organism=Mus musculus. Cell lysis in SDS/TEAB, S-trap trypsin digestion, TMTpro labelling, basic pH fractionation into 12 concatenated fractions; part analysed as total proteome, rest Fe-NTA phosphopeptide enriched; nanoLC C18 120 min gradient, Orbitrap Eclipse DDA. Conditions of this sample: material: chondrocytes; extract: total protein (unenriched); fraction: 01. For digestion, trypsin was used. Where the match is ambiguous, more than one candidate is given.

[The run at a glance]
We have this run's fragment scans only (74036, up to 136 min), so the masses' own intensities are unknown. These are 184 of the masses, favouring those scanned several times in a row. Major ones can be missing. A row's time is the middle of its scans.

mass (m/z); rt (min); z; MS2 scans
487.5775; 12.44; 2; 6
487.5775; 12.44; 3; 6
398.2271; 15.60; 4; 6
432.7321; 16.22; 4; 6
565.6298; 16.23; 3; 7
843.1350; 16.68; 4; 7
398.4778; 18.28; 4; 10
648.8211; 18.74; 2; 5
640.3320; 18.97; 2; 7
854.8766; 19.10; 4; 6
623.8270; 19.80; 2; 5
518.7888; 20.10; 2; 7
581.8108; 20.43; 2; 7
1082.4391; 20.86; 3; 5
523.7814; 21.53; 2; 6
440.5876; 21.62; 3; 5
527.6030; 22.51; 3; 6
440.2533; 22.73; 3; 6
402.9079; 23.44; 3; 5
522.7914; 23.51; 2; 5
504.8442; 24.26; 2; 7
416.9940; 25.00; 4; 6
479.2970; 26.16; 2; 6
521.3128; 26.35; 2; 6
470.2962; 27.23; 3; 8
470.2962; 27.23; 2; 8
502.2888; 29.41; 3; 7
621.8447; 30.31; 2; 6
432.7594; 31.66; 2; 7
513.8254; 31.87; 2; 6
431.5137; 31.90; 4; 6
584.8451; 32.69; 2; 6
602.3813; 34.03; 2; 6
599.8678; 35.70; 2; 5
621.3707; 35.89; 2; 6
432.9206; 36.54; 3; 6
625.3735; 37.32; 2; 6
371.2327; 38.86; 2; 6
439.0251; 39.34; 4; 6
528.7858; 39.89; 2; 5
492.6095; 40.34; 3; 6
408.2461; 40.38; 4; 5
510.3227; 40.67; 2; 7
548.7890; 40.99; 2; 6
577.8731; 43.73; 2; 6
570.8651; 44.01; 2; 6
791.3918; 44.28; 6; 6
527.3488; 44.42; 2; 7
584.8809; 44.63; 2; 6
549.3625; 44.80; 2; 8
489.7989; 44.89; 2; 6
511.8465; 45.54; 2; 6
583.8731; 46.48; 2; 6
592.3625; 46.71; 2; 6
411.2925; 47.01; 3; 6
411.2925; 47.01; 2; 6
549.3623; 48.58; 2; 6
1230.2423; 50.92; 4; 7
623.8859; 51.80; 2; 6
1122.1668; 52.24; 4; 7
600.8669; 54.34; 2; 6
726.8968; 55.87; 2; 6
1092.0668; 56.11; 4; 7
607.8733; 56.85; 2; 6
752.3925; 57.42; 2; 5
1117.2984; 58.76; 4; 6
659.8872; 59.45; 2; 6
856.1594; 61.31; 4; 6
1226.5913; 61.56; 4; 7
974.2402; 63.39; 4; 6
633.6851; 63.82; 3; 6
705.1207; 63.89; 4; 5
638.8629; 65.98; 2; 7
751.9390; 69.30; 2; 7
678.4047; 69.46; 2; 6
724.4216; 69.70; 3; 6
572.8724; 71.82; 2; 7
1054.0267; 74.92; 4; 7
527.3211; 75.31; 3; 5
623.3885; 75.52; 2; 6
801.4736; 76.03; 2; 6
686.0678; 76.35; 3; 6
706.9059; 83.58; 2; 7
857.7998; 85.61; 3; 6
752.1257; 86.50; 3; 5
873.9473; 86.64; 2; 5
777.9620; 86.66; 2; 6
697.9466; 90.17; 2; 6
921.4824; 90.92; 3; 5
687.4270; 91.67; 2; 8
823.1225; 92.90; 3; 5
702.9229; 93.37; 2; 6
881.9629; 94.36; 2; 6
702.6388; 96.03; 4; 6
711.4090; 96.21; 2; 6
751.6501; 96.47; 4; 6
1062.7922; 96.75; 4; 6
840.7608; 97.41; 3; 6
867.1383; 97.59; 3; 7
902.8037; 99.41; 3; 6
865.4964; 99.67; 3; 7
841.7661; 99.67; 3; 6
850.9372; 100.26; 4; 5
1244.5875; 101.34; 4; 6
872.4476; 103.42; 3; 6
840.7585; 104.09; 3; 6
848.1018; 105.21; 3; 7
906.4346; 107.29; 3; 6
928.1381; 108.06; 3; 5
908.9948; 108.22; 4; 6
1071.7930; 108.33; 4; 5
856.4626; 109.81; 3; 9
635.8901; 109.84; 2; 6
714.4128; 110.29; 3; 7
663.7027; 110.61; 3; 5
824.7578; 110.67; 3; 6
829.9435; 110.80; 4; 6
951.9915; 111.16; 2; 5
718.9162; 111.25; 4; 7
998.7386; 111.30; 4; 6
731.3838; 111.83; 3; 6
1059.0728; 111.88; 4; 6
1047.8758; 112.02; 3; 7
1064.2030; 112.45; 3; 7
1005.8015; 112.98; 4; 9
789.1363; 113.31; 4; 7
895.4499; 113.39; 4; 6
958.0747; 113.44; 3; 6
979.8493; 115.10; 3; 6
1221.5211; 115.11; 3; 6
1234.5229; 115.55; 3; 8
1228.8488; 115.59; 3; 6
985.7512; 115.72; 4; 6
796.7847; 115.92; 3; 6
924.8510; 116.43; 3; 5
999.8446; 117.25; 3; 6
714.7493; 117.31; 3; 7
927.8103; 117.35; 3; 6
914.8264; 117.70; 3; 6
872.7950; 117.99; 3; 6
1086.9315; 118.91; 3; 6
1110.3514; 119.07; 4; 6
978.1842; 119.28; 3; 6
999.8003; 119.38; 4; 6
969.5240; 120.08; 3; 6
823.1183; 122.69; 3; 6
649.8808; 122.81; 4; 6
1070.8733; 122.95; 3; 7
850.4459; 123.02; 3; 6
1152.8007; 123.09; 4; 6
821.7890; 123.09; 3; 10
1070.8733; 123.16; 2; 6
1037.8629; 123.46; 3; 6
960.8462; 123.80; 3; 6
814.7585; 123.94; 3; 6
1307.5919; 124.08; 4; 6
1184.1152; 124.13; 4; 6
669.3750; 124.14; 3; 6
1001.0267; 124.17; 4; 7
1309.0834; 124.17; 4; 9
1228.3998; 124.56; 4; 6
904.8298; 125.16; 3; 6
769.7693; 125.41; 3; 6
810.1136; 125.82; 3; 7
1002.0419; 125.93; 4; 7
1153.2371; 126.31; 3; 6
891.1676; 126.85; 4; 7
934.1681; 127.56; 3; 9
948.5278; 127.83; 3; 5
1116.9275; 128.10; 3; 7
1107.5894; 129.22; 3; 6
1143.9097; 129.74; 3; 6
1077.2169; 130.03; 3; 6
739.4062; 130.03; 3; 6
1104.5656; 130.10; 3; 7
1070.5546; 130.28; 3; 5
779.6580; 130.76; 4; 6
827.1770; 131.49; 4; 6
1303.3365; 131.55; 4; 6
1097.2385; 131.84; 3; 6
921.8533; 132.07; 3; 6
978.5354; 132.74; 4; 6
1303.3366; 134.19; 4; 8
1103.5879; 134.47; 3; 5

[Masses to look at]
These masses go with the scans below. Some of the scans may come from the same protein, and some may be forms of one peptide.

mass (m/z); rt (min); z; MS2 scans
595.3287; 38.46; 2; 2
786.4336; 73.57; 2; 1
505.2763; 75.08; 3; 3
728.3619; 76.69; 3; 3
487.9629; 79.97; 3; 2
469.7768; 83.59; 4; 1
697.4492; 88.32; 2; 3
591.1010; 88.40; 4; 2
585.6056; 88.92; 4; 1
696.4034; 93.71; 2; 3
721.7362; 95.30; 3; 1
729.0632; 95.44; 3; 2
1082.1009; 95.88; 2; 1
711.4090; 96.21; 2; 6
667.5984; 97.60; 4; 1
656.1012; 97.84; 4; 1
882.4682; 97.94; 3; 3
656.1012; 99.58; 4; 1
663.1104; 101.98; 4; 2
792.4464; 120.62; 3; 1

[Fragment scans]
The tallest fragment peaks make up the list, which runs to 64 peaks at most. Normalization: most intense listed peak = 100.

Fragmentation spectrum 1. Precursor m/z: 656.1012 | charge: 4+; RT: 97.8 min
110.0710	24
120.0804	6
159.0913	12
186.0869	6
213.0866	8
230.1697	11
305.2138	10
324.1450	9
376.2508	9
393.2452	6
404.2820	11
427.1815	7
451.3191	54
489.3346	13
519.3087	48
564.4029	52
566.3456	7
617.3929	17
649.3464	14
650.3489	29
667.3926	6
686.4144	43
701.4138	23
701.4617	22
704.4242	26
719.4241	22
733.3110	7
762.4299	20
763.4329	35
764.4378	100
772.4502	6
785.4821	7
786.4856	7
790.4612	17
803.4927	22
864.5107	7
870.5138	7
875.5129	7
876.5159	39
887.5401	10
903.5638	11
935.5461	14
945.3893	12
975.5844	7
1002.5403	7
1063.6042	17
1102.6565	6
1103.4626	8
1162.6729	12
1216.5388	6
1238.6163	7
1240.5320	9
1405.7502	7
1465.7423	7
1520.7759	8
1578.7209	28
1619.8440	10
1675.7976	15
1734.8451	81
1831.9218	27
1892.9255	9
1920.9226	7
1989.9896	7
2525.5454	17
What it could be:
- (+304.21)-VDISAPDVDVQGPDWHLK(+304.21) plus a sodium ion in place of a proton (+21.982 Da), site not determined: good
Peaks accounted for: imm(H) = 110.0710, imm(W) = 159.0913, internal-QG = 186.0869, internal-PD = 213.0866, whole tag = 305.2138, internal-WH = 324.1450, b1 = 404.2820, y1 = 451.3191, b2 = 519.3087, y2 = 564.4029, b4-H2O = 701.4138, y3 = 701.4617, b4 = 719.4241, b5-H2O = 772.4502, b5 = 790.4612, y4-NH3 = 870.5138, y4 = 887.5401, b7 = 1002.5403, b9 = 1238.6163, b11 = 1465.7423, y10 = 1520.7759, b14 = 1734.8451, y13 = 1831.9218, a15 = 1892.9255, b15 = 1920.9226, y15 = 1989.9896

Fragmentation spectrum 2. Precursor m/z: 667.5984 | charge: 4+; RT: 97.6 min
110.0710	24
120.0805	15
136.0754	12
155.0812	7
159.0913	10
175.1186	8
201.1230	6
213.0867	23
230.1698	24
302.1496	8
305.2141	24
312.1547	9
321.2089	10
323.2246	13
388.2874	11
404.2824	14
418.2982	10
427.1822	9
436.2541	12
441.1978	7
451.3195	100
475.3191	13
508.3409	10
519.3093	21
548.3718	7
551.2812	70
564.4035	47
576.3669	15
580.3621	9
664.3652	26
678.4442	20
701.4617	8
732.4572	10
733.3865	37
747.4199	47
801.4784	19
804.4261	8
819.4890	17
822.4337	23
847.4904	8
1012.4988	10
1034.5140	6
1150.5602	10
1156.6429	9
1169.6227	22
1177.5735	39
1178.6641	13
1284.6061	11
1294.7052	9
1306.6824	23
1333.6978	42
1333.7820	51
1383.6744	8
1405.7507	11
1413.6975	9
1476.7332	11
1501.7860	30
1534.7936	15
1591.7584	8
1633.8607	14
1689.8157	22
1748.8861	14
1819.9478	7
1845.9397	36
What it could be:
- (+304.21)-MDISAPDVEVHGPEWNLK(+304.21), carrying a sodium ion in place of a proton (+21.982 Da) at an undetermined site: good
Peaks accounted for: imm(H) = 110.0710, internal-GP = 155.0812, imm(W) = 159.0913, internal-IS = 201.1230, internal-PD = 213.0867, whole tag = 305.2141, internal-PDV = 312.1547, b1 = 436.2541, internal-PDVE = 441.1978, y1 = 451.3195, b2 = 551.2812, y2 = 564.4035, b3 = 664.3652, y3 = 678.4442, b4-H2O = 733.3865, b5-H2O = 804.4261, b5 = 822.4337, b7 = 1034.5140, y7 = 1169.6227, y8 = 1306.6824, y9 = 1405.7507, y10 = 1534.7936, y11 = 1633.8607, y12 = 1748.8861, y13 = 1845.9397

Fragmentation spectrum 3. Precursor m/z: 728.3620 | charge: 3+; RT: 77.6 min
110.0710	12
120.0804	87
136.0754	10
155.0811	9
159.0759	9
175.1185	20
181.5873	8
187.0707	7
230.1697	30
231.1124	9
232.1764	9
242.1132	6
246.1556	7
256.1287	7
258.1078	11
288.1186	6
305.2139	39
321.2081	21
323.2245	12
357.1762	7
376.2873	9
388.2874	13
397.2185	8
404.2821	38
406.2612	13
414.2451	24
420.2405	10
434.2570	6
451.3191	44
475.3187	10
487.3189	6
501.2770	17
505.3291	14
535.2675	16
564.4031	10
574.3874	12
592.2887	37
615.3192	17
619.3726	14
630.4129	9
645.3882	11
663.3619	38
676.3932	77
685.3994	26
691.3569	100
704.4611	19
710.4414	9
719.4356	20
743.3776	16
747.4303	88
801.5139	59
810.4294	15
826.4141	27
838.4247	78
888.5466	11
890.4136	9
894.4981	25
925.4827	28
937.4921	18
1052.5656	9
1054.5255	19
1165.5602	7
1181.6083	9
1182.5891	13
What it could be:
- (+304.21)-DDGVFVQEVM(+15.99)QNSPAAR: firm
Peaks accounted for: imm(F) = 120.0804, y1 = 175.1185, y2 = 246.1556, internal-SPA = 256.1287, whole tag = 305.2139, internal-VQE = 357.1762, y4-NH3 = 397.2185, y4 = 414.2451, b1 = 420.2405, y5 = 501.2770, b2 = 535.2675, b3 = 592.2887, y6 = 615.3192, a4 = 663.3619, b4 = 691.3569, y7 = 743.3776, a5 = 810.4294, y8-CH4SO = 826.4141, b5 = 838.4247, y8 = 890.4136, y9-CH4SO = 925.4827, b6 = 937.4921, y10-CH4SO = 1054.5255, y11-CH4SO = 1182.5891

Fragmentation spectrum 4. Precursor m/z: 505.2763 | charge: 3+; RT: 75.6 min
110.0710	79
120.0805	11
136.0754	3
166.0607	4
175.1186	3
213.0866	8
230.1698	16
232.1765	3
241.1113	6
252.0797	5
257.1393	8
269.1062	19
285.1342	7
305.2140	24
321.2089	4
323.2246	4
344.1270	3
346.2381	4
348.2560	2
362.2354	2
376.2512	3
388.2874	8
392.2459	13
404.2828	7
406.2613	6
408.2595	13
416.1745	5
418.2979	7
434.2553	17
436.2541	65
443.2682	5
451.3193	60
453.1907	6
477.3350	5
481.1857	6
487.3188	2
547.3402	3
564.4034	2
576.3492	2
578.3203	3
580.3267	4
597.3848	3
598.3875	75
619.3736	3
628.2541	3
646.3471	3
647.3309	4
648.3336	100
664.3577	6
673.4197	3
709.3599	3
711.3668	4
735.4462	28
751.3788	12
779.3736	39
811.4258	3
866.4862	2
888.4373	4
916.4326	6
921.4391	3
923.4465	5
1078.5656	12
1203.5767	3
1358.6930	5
What it could be:
- (+304.21)-MPDMHFK(+304.21): firm
Peaks accounted for: imm(H) = 110.0710, imm(F) = 120.0805, internal-PD = 213.0866, internal-MH-CO = 241.1113, internal-HF-CO = 257.1393, internal-MH = 269.1062, internal-HF = 285.1342, whole tag = 305.2140, internal-PDM = 344.1270, a1 = 408.2595, internal-MHF = 416.1745, b1 = 436.2541, y1 = 451.3193, internal-PDMH = 481.1857, y2 = 598.3875, internal-PDMHF = 628.2541, b3 = 648.3336, y3 = 735.4462, a4 = 751.3788, b4 = 779.3736, y4 = 866.4862, a5 = 888.4373, b5 = 916.4326, y6 = 1078.5656

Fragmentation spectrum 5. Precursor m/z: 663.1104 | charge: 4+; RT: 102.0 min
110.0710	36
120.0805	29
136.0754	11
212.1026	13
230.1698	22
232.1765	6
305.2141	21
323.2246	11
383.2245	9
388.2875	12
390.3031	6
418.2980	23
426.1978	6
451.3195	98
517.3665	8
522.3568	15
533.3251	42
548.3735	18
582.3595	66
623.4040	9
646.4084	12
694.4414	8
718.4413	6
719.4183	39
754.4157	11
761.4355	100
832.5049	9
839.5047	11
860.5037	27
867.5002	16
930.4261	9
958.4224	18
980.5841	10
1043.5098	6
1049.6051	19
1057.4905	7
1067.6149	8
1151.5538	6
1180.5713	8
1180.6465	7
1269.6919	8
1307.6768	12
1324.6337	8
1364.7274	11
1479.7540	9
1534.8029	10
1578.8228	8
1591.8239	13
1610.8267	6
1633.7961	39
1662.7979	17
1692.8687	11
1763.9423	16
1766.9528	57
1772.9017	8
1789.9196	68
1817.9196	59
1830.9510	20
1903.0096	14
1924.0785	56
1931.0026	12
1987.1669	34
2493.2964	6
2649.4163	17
What it could be:
- (+304.21)-LDIDVPNVDVQGPELHMK(+304.21) with a sodium ion in place of a proton (+21.982 Da) (unlocalised): good
Peaks accounted for: imm(H) = 110.0710, internal-PN = 212.1026, whole tag = 305.2141, a1 = 390.3031, b1 = 418.2980, internal-DVPN = 426.1978, y1 = 451.3195, b2 = 533.3251, y2 = 582.3595, b3 = 646.4084, y3 = 719.4183, b4 = 761.4355, y4 = 832.5049, b5 = 860.5037, b9 = 1307.6768, y10 = 1479.7540, b11 = 1534.8029, y11 = 1578.8228, b12 = 1591.8239, y12 = 1692.8687, y13-NH3 = 1772.9017, y13 = 1789.9196, b14 = 1817.9196, a15 = 1903.0096, b15 = 1931.0026, precursor = 2649.4163

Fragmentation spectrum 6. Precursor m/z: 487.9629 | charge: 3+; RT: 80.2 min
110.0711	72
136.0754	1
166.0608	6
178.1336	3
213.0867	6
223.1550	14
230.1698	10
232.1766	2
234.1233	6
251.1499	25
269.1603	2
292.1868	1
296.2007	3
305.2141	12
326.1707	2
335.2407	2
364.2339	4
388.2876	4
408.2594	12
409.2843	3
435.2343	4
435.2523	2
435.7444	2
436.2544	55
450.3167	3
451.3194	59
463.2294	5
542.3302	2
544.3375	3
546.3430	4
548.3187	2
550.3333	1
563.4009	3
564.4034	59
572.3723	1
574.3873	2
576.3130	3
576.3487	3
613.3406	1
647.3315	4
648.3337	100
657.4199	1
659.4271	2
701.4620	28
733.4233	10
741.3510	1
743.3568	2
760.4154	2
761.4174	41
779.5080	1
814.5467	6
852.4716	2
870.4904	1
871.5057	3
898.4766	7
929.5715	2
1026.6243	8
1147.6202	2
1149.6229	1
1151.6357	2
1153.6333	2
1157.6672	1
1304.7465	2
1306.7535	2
What it could be:
- (+304.21)-MPDLHLK(+304.21): firm
Peaks accounted for: imm(H) = 110.0711, internal-PD = 213.0867, internal-LH-CO = 223.1550, internal-LH = 251.1499, whole tag = 305.2141, internal-PDL = 326.1707, internal-LHL = 364.2339, a1 = 408.2594, b1 = 436.2544, y1 = 451.3194, internal-PDLH = 463.2294, y2 = 564.4034, internal-PDLHL = 576.3130, b3 = 648.3337, y3 = 701.4620, a4 = 733.4233, b4 = 761.4174, y4 = 814.5467, b5 = 898.4766, y5 = 929.5715, y6 = 1026.6243

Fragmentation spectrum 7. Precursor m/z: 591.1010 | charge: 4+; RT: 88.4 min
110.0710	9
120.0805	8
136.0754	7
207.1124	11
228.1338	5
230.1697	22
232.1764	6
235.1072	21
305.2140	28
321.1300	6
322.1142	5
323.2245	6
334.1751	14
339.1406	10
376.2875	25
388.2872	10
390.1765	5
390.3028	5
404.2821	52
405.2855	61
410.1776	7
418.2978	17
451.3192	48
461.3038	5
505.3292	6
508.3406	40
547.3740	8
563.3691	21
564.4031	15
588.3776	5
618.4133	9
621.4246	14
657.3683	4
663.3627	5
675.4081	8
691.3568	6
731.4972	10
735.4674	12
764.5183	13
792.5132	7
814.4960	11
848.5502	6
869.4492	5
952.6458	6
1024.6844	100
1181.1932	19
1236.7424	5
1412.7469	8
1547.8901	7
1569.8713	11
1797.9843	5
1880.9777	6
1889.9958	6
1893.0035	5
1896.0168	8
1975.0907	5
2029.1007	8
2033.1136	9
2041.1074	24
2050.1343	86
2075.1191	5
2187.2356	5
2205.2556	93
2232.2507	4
What it could be:
- (+304.21)-AEGEIK(+304.21)VPDVELK(+304.21) with a sodium ion in place of a proton (+21.982 Da) (unlocalised): tentative
Peaks accounted for: whole tag = 305.2140, y1 = 451.3192, y2-NH3 = 547.3740, y2 = 564.4031, a4 = 663.3627, b4 = 691.3568, y4 = 792.5132, precursor++ = 1181.1932, b6 = 1236.7424, b9 = 1569.8713, b11 = 1797.9843

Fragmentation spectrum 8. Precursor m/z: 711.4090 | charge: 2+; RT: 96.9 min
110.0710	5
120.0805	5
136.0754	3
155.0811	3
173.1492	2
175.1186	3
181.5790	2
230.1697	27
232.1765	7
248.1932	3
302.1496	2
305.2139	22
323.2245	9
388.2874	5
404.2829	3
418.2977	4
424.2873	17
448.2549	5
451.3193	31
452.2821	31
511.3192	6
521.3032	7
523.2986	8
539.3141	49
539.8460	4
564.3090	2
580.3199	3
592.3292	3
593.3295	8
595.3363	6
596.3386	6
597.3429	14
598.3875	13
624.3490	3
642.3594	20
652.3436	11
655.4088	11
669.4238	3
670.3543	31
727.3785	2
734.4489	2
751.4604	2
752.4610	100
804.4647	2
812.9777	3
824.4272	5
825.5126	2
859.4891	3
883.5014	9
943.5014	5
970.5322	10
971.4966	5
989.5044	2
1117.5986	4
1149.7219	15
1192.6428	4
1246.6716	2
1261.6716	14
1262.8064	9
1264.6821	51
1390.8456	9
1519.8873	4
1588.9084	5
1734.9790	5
What it could be:
- (+304.21)-FSMPGFK(+304.21): firm
Peaks accounted for: imm(F) = 120.0805, internal-PG = 155.0811, internal-PGF = 302.1496, whole tag = 305.2139, a1 = 424.2873, y1 = 451.3193, b1 = 452.2821, a2 = 511.3192, b2-H2O = 521.3032, b2 = 539.3141, y2 = 598.3875, a3 = 642.3594, b3-H2O = 652.3436, y3 = 655.4088, b3 = 670.3543, y4-H2O = 734.4489, y4 = 752.4610, b5 = 824.4272, y5 = 883.5014, a6 = 943.5014, y6 = 970.5322, b6 = 971.4966

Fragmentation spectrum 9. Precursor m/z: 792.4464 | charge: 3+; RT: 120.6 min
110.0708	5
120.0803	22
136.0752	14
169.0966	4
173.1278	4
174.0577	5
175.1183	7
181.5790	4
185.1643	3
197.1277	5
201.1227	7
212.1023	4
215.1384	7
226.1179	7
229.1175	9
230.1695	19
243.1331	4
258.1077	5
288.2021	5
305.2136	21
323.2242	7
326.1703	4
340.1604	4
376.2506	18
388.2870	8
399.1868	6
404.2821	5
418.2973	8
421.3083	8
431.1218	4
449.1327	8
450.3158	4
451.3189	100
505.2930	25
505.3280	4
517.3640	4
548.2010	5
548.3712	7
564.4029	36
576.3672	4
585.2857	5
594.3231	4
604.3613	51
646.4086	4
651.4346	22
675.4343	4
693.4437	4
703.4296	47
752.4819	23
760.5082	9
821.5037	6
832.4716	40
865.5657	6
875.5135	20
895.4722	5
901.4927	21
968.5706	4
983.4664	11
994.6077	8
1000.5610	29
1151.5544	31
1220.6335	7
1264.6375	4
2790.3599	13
What it could be:
- (+304.21)-AEVVEC(+47.98)VSLVELTSLK(+304.21): good
Peaks accounted for: internal-SL-CO = 173.1278, internal-LT-H2O = 197.1277, internal-SL = 201.1227, internal-LT = 215.1384, internal-EV = 229.1175, internal-EL = 243.1331, whole tag = 305.2136, b1 = 376.2506, y1 = 451.3189, b2 = 505.2930, y2 = 564.4029, a3 = 576.3672, b3 = 604.3613, y3 = 651.4346, a4 = 675.4343, b4 = 703.4296, y4 = 752.4819, b5 = 832.4716, y5 = 865.5657, b6 = 983.4664, y6 = 994.6077, b8-H2O = 1151.5544, b9-H2O = 1264.6375

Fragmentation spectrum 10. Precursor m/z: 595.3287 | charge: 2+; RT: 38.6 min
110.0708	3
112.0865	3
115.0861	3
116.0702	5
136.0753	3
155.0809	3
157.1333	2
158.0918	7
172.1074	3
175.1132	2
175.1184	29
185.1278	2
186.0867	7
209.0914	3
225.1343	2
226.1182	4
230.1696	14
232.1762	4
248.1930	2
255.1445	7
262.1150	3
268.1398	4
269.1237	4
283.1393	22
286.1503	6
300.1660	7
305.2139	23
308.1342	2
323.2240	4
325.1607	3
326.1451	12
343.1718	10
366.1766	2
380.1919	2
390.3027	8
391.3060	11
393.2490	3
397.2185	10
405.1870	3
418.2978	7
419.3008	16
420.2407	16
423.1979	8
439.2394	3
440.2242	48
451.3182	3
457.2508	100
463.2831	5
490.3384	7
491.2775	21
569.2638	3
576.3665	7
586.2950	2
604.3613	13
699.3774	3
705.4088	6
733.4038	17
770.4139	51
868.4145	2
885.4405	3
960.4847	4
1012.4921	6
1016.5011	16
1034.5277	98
What it could be:
- (+304.21)-DALEPGQR: firm
Peaks accounted for: imm(R-NH3) = 112.0865, internal-PG = 155.0809, internal-AL-CO = 157.1333, y1-NH3 = 158.0918, y1 = 175.1184, internal-AL = 185.1278, internal-GQ = 186.0867, internal-PGQ = 283.1393, y2-NH3 = 286.1503, whole tag = 305.2139, y3-NH3 = 343.1718, b1 = 420.2407, y4-H2O = 439.2394, y4-NH3 = 440.2242, y4 = 457.2508, a2 = 463.2831, b2 = 491.2775, y5-NH3 = 569.2638, a3 = 576.3665, y5 = 586.2950, b3 = 604.3613, y6 = 699.3774, a4 = 705.4088, b4 = 733.4038, y7 = 770.4139

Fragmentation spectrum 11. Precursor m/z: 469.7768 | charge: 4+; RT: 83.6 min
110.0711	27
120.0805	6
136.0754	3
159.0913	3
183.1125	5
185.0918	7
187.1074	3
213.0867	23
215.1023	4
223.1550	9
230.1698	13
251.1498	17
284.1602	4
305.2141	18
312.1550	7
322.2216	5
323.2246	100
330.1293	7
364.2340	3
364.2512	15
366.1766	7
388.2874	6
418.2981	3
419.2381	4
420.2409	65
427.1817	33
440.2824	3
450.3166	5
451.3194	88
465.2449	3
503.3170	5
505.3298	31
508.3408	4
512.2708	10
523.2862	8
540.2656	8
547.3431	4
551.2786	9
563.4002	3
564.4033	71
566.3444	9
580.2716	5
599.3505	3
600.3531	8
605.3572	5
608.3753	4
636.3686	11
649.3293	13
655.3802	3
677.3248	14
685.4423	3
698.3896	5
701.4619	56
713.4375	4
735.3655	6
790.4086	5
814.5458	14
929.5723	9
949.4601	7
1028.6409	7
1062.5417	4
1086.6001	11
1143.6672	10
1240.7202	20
What it could be:
- (+304.21)-ISMPDVDLHIK(+304.21): tentative
- (+304.21)-ISMPDVDLHLK(+304.21): tentative
The sequence fits with Ile and with Leu.
Peaks accounted for (first sequence): imm(H) = 110.0711, internal-PD-CO = 185.0918, internal-DV-CO = 187.1074, internal-PD = 213.0867, internal-DV = 215.1023, internal-LH-CO = 223.1550, internal-LH = 251.1498, whole tag = 305.2141, internal-PDV = 312.1550, internal-DVD = 330.1293, internal-LHI = 364.2340, internal-DLH = 366.1766, b1 = 418.2981, internal-PDVD = 427.1817, y1 = 451.3194, internal-VDLH = 465.2449, b2 = 505.3298, internal-PDVDL = 540.2656, y2 = 564.4033, a3 = 608.3753, b3 = 636.3686, internal-PDVDLH = 677.3248, y3 = 701.4619, y4 = 814.5458, y5 = 929.5723, y6 = 1028.6409, b7 = 1062.5417, y7 = 1143.6672, y8 = 1240.7202

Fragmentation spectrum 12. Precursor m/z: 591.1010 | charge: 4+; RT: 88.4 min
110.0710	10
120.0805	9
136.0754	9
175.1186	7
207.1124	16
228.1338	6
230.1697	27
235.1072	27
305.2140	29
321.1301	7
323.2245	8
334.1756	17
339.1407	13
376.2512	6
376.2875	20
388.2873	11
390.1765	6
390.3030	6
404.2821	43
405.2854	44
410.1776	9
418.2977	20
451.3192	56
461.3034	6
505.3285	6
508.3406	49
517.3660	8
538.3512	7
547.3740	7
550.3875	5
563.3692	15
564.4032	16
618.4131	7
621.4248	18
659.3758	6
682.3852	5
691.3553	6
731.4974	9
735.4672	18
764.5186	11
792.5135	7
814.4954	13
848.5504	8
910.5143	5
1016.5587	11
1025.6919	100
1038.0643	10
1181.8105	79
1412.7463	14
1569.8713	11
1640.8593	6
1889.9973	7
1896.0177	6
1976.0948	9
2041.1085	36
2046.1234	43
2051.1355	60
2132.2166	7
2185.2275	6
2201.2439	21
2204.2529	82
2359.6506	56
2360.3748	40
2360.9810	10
What it could be:
- (+304.21)-AEGEIK(+304.21)VPDVELK(+304.21) and a sodium ion in place of a proton (+21.982 Da), position not fixed by the fragments: tentative
Peaks accounted for: whole tag = 305.2140, b1 = 376.2512, y1 = 451.3192, y2-NH3 = 547.3740, y2 = 564.4032, b4 = 691.3553, y4 = 792.5135, b9 = 1569.8713

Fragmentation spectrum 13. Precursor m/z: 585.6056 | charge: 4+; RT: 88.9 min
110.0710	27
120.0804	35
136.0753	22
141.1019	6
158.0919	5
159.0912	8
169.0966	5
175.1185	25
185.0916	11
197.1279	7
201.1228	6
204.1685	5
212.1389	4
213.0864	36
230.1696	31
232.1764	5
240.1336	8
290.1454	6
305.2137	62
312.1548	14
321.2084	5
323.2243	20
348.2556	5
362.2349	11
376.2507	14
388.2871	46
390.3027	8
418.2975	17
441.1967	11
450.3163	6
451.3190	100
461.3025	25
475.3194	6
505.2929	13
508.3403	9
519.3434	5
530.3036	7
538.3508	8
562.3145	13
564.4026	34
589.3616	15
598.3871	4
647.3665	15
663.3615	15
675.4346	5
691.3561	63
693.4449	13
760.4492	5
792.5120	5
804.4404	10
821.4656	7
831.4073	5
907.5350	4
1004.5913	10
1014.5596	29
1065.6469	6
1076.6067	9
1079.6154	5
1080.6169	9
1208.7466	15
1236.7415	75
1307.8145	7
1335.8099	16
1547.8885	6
What it could be:
- (+304.21)-AEGEIK(+304.21)VPDVELK(+304.21): firm
Peaks accounted for: whole tag = 305.2137, internal-VPD = 312.1548, a1 = 348.2556, b1 = 376.2507, internal-PDVE = 441.1967, y1 = 451.3190, b2 = 505.2929, b3 = 562.3145, y2 = 564.4026, a4 = 663.3615, y3-H2O = 675.4346, b4 = 691.3561, y3 = 693.4449, y4 = 792.5120, b5 = 804.4404, y5 = 907.5350, y6 = 1004.5913, a6 = 1208.7466, b6 = 1236.7415, a7 = 1307.8145, b7 = 1335.8099, b9 = 1547.8885

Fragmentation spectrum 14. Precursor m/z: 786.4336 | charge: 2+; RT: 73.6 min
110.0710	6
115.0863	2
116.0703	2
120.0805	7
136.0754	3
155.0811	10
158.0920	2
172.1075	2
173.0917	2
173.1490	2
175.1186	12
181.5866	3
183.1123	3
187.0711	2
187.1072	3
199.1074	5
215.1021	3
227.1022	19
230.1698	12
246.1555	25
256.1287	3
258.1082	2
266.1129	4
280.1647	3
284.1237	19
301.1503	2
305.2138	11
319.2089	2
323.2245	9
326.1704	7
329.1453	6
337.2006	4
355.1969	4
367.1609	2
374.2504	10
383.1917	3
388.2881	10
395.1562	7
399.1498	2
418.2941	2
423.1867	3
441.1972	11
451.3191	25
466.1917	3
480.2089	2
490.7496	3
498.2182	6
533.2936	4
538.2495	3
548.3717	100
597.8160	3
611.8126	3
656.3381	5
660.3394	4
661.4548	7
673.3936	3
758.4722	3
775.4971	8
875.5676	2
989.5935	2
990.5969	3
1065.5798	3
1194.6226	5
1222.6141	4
What it could be:
- AEGPEVDVNLPK(+304.21): firm
Peaks accounted for: a2 = 173.0917, b3 = 258.1082, internal-EGP-H2O = 266.1129, internal-EGP = 284.1237, whole tag = 305.2138, internal-PEV = 326.1704, internal-DVN = 329.1453, internal-GPEV = 383.1917, internal-PEVD = 441.1972, y1 = 451.3191, b5-H2O = 466.1917, y2 = 548.3717, y3 = 661.4548, y4-NH3 = 758.4722, y4 = 775.4971, y6 = 989.5935

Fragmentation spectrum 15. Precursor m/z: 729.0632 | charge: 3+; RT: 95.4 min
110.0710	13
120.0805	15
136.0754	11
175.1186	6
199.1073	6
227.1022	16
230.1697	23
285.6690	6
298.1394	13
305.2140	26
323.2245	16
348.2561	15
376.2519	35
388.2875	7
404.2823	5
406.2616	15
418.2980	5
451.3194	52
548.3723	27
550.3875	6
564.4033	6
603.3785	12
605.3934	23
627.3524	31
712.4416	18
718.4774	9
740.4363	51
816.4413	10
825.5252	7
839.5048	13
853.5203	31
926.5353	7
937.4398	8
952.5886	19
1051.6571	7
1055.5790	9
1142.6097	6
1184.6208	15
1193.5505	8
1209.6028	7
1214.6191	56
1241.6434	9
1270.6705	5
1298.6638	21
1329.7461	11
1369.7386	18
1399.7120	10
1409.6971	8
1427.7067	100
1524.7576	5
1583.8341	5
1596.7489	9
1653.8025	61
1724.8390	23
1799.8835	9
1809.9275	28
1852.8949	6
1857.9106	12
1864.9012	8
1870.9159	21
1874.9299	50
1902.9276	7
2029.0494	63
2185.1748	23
What it could be:
- (+304.21)-APEVDVQGPEWSLK(+304.21) and a sodium ion in place of a proton (+21.982 Da), position not fixed by the fragments: good
Peaks accounted for: whole tag = 305.2140, a1 = 348.2561, b1 = 376.2519, y1 = 451.3194, y2 = 564.4033, b5 = 816.4413, y7 = 1142.6097, y8 = 1270.6705, y9 = 1369.7386, y11 = 1583.8341, y13 = 1809.9275, precursor = 2185.1748

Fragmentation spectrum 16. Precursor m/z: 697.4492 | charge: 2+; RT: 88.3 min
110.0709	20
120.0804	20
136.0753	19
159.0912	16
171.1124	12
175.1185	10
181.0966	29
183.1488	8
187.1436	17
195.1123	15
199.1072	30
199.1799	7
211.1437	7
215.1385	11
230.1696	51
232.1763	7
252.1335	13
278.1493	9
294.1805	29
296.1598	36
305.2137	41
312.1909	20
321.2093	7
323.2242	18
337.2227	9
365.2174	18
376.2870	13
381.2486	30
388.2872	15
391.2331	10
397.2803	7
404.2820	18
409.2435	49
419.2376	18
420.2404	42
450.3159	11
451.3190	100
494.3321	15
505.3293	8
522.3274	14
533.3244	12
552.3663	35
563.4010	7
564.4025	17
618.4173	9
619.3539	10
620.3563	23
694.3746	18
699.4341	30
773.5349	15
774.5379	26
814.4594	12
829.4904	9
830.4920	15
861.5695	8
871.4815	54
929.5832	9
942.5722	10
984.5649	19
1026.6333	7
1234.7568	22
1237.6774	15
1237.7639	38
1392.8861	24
What it could be:
- (+304.21)-DISPLLK(+304.21): good
- (+304.21)-DLSPLLK(+304.21): speculative
- (+304.21)-DISPILK(+304.21): speculative
The sequence fits with Ile and with Leu.
Peaks accounted for (first sequence): whole tag = 305.2137, b1 = 420.2404, y1 = 451.3190, a2 = 505.3293, b2 = 533.3244, y2 = 564.4025, b3 = 620.3563, y4 = 774.5379, b5 = 830.4920, y5 = 861.5695

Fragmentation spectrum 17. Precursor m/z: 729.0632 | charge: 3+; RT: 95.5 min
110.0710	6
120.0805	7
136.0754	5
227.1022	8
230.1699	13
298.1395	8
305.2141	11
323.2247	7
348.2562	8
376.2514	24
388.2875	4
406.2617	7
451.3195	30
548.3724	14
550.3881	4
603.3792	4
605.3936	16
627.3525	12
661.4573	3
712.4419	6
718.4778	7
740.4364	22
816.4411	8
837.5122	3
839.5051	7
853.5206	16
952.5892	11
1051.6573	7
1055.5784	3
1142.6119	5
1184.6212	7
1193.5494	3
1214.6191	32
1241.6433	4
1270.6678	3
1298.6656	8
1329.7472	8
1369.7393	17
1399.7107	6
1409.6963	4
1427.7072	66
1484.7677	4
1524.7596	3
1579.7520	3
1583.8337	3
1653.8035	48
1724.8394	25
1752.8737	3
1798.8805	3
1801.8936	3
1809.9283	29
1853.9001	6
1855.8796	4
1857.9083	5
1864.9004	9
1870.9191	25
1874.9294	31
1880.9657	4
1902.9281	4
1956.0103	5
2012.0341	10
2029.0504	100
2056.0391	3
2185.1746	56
The same precursor as scan 15 and at about the same time. Shared peaks include that scan's b1, b5, y1, y7, y8, y9, y11 and y13.
What it could be:
- (+304.21)-APEVDVQGPEWSLK(+304.21), carrying a sodium ion in place of a proton (+21.982 Da) at an undetermined site: good
Peaks accounted for: whole tag = 305.2141, a1 = 348.2562, b1 = 376.2514, y1 = 451.3195, b5 = 816.4411, y4 = 837.5122, y7 = 1142.6119, y8 = 1270.6678, y9 = 1369.7393, y10 = 1484.7677, y11 = 1583.8337, y13 = 1809.9283, precursor = 2185.1746

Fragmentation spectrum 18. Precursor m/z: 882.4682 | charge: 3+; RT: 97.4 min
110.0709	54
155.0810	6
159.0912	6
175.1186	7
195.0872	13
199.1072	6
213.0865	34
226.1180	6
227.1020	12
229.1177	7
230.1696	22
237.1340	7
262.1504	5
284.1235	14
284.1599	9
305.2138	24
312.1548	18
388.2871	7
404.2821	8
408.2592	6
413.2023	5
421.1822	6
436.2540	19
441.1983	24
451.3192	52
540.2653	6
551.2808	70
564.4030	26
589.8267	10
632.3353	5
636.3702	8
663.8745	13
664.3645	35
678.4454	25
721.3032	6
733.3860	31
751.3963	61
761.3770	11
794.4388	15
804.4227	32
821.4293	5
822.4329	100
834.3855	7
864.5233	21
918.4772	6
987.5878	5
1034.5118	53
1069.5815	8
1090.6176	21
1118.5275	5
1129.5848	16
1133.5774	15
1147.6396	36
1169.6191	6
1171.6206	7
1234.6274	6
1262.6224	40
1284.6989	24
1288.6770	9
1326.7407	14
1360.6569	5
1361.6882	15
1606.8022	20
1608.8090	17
Compared with scan 2, the neutral mass is about 21.98 Da lighter. Recurring here: scan 2's b1, b2, b3, b5, b7, y1, y2 and y3. Moved by the same mass: that scan's y7 to 1147.6396, y8 to 1284.6989.
What it could be:
- (+304.21)-MDISAPDVEVHGPEWNLK(+304.21): firm
Peaks accounted for: imm(H) = 110.0709, internal-GP = 155.0810, imm(W) = 159.0912, internal-HG = 195.0872, internal-PE-CO = 199.1072, internal-PD = 213.0865, internal-PE = 227.1020, internal-DI = 229.1177, internal-VH = 237.1340, internal-APD = 284.1235, whole tag = 305.2138, internal-PDV = 312.1548, a1 = 408.2592, internal-HGPE = 421.1822, b1 = 436.2540, internal-PDVE = 441.1983, y1 = 451.3192, internal-PDVEV = 540.2653, b2 = 551.2808, y2 = 564.4030, a3 = 636.3702, b3 = 664.3645, y3 = 678.4454, b4-H2O = 733.3860, b4 = 751.3963, a5 = 794.4388, b5-H2O = 804.4227, b5 = 822.4329, y4 = 864.5233, b7 = 1034.5118, y6 = 1090.6176, b8 = 1133.5774, y7 = 1147.6396, a9 = 1234.6274, b9 = 1262.6224, y8 = 1284.6989, b10 = 1361.6882

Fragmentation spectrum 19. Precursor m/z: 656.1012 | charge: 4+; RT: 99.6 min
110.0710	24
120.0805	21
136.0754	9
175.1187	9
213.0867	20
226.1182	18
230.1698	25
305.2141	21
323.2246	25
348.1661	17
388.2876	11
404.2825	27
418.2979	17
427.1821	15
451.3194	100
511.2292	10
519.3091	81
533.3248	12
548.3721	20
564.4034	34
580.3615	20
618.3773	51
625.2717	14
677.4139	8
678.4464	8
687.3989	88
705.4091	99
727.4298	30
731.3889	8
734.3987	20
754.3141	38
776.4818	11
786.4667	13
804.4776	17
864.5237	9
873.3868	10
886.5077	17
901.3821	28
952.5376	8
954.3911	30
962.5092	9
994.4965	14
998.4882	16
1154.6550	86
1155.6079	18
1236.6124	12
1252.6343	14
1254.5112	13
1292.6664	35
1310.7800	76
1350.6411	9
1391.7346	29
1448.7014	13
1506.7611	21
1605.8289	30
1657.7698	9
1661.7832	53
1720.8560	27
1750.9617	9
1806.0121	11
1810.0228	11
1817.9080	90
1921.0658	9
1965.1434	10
What it could be:
- (+304.21)-VDVSVPDVDVHGPDWNLK(+304.21) with a sodium ion in place of a proton (+21.982 Da); the site is not settled: good
Peaks accounted for: imm(H) = 110.0710, internal-PD = 213.0867, whole tag = 305.2141, b1 = 404.2825, internal-PDVD = 427.1821, y1 = 451.3194, b2 = 519.3091, y2 = 564.4034, b3 = 618.3773, a4 = 677.4139, y3 = 678.4464, b4-H2O = 687.3989, b4 = 705.4091, a5 = 776.4818, b5-H2O = 786.4667, b5 = 804.4776, y4 = 864.5237, y7 = 1155.6079, y8 = 1292.6664, y9 = 1391.7346, y10 = 1506.7611, y11 = 1605.8289, y12 = 1720.8560, y13 = 1817.9080

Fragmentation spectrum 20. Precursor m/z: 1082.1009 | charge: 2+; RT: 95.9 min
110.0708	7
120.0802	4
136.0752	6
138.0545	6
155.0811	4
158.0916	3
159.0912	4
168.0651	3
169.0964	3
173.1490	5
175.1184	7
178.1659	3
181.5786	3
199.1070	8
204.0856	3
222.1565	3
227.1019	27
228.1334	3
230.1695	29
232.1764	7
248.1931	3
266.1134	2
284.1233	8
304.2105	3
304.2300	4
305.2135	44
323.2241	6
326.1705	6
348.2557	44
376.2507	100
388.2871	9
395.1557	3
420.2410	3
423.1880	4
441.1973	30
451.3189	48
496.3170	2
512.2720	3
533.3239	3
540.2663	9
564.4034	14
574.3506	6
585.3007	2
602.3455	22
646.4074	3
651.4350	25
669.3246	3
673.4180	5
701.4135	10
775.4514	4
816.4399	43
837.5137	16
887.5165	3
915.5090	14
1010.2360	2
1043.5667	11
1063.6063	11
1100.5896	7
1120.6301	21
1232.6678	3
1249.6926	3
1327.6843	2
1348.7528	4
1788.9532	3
Against scan 15, the neutral mass is about 21.98 Da lighter. The peaks in common include that scan's b1, b5, y1 and y2. Moved by the same mass: scan 15's y7 to 1120.6301.
What it could be:
- (+304.21)-APEVDVQGPEWSLK(+304.21): firm
Peaks accounted for: internal-GP = 155.0811, imm(W) = 159.0912, internal-PE-CO = 199.1070, internal-PE = 227.1019, internal-VQ = 228.1334, internal-GPE-H2O = 266.1134, internal-GPE = 284.1233, whole tag = 305.2135, internal-PEV = 326.1705, a1 = 348.2557, b1 = 376.2507, internal-PEVD = 441.1973, y1 = 451.3189, internal-PEVDV = 540.2663, y2 = 564.4034, a3 = 574.3506, b3 = 602.3455, y3 = 651.4350, a4 = 673.4180, b4 = 701.4135, b5 = 816.4399, y4 = 837.5137, a6 = 887.5165, b6 = 915.5090, b7 = 1043.5667, y6 = 1063.6063, b8 = 1100.5896, y7 = 1120.6301

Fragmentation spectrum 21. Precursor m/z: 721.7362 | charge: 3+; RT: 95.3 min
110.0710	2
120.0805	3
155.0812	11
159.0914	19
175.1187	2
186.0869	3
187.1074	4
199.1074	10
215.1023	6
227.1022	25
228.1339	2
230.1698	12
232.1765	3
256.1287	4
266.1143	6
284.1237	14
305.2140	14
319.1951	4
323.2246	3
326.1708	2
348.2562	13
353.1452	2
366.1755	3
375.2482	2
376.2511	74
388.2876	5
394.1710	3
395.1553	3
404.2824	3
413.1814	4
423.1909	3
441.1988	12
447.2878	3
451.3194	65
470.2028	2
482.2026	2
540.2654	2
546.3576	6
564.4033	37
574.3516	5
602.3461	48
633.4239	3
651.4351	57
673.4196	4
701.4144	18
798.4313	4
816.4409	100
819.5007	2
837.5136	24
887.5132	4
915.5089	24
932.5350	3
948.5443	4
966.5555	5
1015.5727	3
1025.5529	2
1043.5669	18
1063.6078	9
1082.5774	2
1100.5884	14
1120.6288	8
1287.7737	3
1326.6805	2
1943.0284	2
Same neutral mass as scan 20, at another charge. Shared peaks include that scan's b7, b8, y1, y2, y3, y4, y6 and y7.
What it could be:
- (+304.21)-APEVDVQGPEWSLK(+304.21): firm
Peaks accounted for: internal-GP = 155.0812, imm(W) = 159.0914, internal-QG = 186.0869, internal-VD-CO = 187.1074, internal-PE-CO = 199.1074, internal-VD = 215.1023, internal-PE = 227.1022, internal-VQ = 228.1339, internal-GPE-H2O = 266.1143, internal-GPE = 284.1237, whole tag = 305.2140, internal-PEV = 326.1708, a1 = 348.2562, b1 = 376.2511, internal-PEW = 413.1814, internal-PEVD = 441.1988, y1 = 451.3194, internal-GPEW = 470.2028, internal-PEVDV = 540.2654, y2 = 564.4033, a3 = 574.3516, b3 = 602.3461, y3-H2O = 633.4239, y3 = 651.4351, a4 = 673.4196, b4 = 701.4144, b5-H2O = 798.4313, b5 = 816.4409, y4-H2O = 819.5007, y4 = 837.5136, a6 = 887.5132, b6 = 915.5089, y5-H2O = 948.5443, y5 = 966.5555, a7 = 1015.5727, b7-H2O = 1025.5529, b7 = 1043.5669, y6 = 1063.6078, b8-H2O = 1082.5774, b8 = 1100.5884, y7 = 1120.6288, b10 = 1326.6805

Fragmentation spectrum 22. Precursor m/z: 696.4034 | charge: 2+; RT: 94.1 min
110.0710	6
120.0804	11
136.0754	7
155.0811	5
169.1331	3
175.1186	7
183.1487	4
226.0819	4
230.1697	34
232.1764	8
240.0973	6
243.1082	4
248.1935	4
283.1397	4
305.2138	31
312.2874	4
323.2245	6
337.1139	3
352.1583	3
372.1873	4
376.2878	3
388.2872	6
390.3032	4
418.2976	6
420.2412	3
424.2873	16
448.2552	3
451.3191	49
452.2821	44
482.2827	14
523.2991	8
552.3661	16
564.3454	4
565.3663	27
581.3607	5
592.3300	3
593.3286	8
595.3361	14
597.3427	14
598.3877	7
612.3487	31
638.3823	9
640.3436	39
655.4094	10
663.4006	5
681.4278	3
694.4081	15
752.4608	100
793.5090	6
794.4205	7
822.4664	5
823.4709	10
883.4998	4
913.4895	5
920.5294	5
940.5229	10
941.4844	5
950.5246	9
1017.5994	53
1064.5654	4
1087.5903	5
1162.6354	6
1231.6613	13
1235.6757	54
What it could be:
- (+304.21)-FGMPGFK(+304.21): firm
Peaks accounted for: imm(F) = 120.0804, internal-PG = 155.0811, whole tag = 305.2138, a1 = 424.2873, y1 = 451.3191, b1 = 452.2821, y2-NH3 = 581.3607, y2 = 598.3877, a3 = 612.3487, y3-NH3 = 638.3823, b3 = 640.3436, y3 = 655.4094, y4 = 752.4608, b5 = 794.4205, y5 = 883.4998, a6 = 913.4895, y6 = 940.5229, b6 = 941.4844
Probably mixed in: (+304.21)-FLEQQNQVLQTK(+304.21) (3+), giving y2 = 552.3661, b2 = 565.3663, b3 = 694.4081, y4 = 793.5090, b4 = 822.4664, b5 = 950.5246, b6 = 1064.5654

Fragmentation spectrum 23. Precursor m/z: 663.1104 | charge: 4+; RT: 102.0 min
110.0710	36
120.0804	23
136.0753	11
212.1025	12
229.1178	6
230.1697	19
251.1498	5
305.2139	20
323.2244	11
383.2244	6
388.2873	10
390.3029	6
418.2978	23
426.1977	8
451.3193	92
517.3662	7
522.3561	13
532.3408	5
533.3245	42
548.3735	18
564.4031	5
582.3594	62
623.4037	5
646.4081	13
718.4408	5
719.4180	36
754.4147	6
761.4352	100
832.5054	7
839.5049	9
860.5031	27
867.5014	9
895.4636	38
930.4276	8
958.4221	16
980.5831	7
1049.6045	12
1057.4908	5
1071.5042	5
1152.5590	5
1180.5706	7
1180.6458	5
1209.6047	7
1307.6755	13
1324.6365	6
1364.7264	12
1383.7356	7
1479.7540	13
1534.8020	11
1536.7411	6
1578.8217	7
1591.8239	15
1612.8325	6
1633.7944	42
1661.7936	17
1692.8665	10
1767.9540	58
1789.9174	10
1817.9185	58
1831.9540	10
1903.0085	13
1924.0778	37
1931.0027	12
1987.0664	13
The same precursor as scan 5 and at about the same time. Shared peaks include scan 5's y1, y2, y3, y4, y10, y11, y12 and y13.
What it could be:
- (+304.21)-LDIDVPNVDVQGPELHMK(+304.21) + a sodium ion in place of a proton (+21.982 Da) (site open): good
Peaks accounted for: imm(H) = 110.0710, internal-PN = 212.1025, internal-DI = 229.1178, internal-LH = 251.1498, whole tag = 305.2139, a1 = 390.3029, b1 = 418.2978, internal-DVPN = 426.1977, y1 = 451.3193, b2 = 533.3245, y2 = 582.3594, b3 = 646.4081, y3 = 719.4180, b4 = 761.4352, y4 = 832.5054, b5 = 860.5031, y13++ = 895.4636, b9 = 1307.6755, y10 = 1479.7540, b11 = 1534.8020, y11 = 1578.8217, b12 = 1591.8239, y12 = 1692.8665, y13 = 1789.9174, b14 = 1817.9185, a15 = 1903.0085, b15 = 1931.0027

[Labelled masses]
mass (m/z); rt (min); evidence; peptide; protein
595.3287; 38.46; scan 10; (+304.21)-DALEPGQR; Aprt
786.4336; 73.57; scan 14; AEGPEVDVNLPK(+304.21); Ahnak
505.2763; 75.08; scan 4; (+304.21)-MPDMHFK(+304.21); Ahnak
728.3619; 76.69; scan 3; (+304.21)-DDGVFVQEVM(+15.99)QNSPAAR; Ahnak
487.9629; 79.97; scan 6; (+304.21)-MPDLHLK(+304.21); Ahnak
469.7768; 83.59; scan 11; (+304.21)-ISMPDVDLHIK(+304.21) (I or L uncertain); Ahnak
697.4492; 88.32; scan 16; (+304.21)-DISPLLK(+304.21); Aprt (or a close relative)
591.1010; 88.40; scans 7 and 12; (+304.21)-AEGEIK(+304.21)VPDVELK(+304.21) with a sodium ion in place of a proton (+21.982 Da) (unlocalised) (only a guess); Ahnak, if the peptide is right
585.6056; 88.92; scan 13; (+304.21)-AEGEIK(+304.21)VPDVELK(+304.21); Ahnak
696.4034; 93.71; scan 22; (+304.21)-FGMPGFK(+304.21); Ahnak
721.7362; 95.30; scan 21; (+304.21)-APEVDVQGPEWSLK(+304.21); Ahnak
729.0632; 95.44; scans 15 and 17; (+304.21)-APEVDVQGPEWSLK(+304.21) and a sodium ion in place of a proton (+21.982 Da), position not fixed by the fragments; Ahnak
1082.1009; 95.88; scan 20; (+304.21)-APEVDVQGPEWSLK(+304.21); Ahnak
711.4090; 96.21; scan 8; (+304.21)-FSMPGFK(+304.21); Ahnak
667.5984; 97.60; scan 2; (+304.21)-MDISAPDVEVHGPEWNLK(+304.21) with a sodium ion in place of a proton (+21.982 Da); the site is not settled; Ahnak
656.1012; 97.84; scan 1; (+304.21)-VDISAPDVDVQGPDWHLK(+304.21) with a sodium ion in place of a proton (+21.982 Da); the site is not settled; Ahnak
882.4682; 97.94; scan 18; (+304.21)-MDISAPDVEVHGPEWNLK(+304.21); Ahnak
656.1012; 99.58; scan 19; (+304.21)-VDVSVPDVDVHGPDWNLK(+304.21) with a sodium ion in place of a proton (+21.982 Da); the site is not settled; Ahnak
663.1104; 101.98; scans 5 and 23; (+304.21)-LDIDVPNVDVQGPELHMK(+304.21), carrying a sodium ion in place of a proton (+21.982 Da) at an undetermined site; Ahnak
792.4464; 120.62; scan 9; (+304.21)-AEVVEC(+47.98)VSLVELTSLK(+304.21); Aprt

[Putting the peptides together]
- Scans 1, 2, 3, 4, 5, 6, 8, 11, 13, 14, 15, 17, 18, 19, 20, 21, 22 and 23: 13 peptides of AHNAK nucleoprotein (Ahnak, E9Q616). These scans cover residues 30-46, 616-633, 698-708, 763-774, 842-854, 858-875, 884-890, 979-996, 1111-1124, 1184-1190, 1235-1252, 1261-1267 and 1322-1328 of its 5656 residues. Scans 7 and 12 may belong here too.
- Scans 9, 10 and 16: 3 peptides of Adenine phosphoribosyltransferase (Aprt, P08030). These scans cover residues 28-34, 115-122 and 148-163 of its 180 residues. 1 of the peptides could also come from a close relative.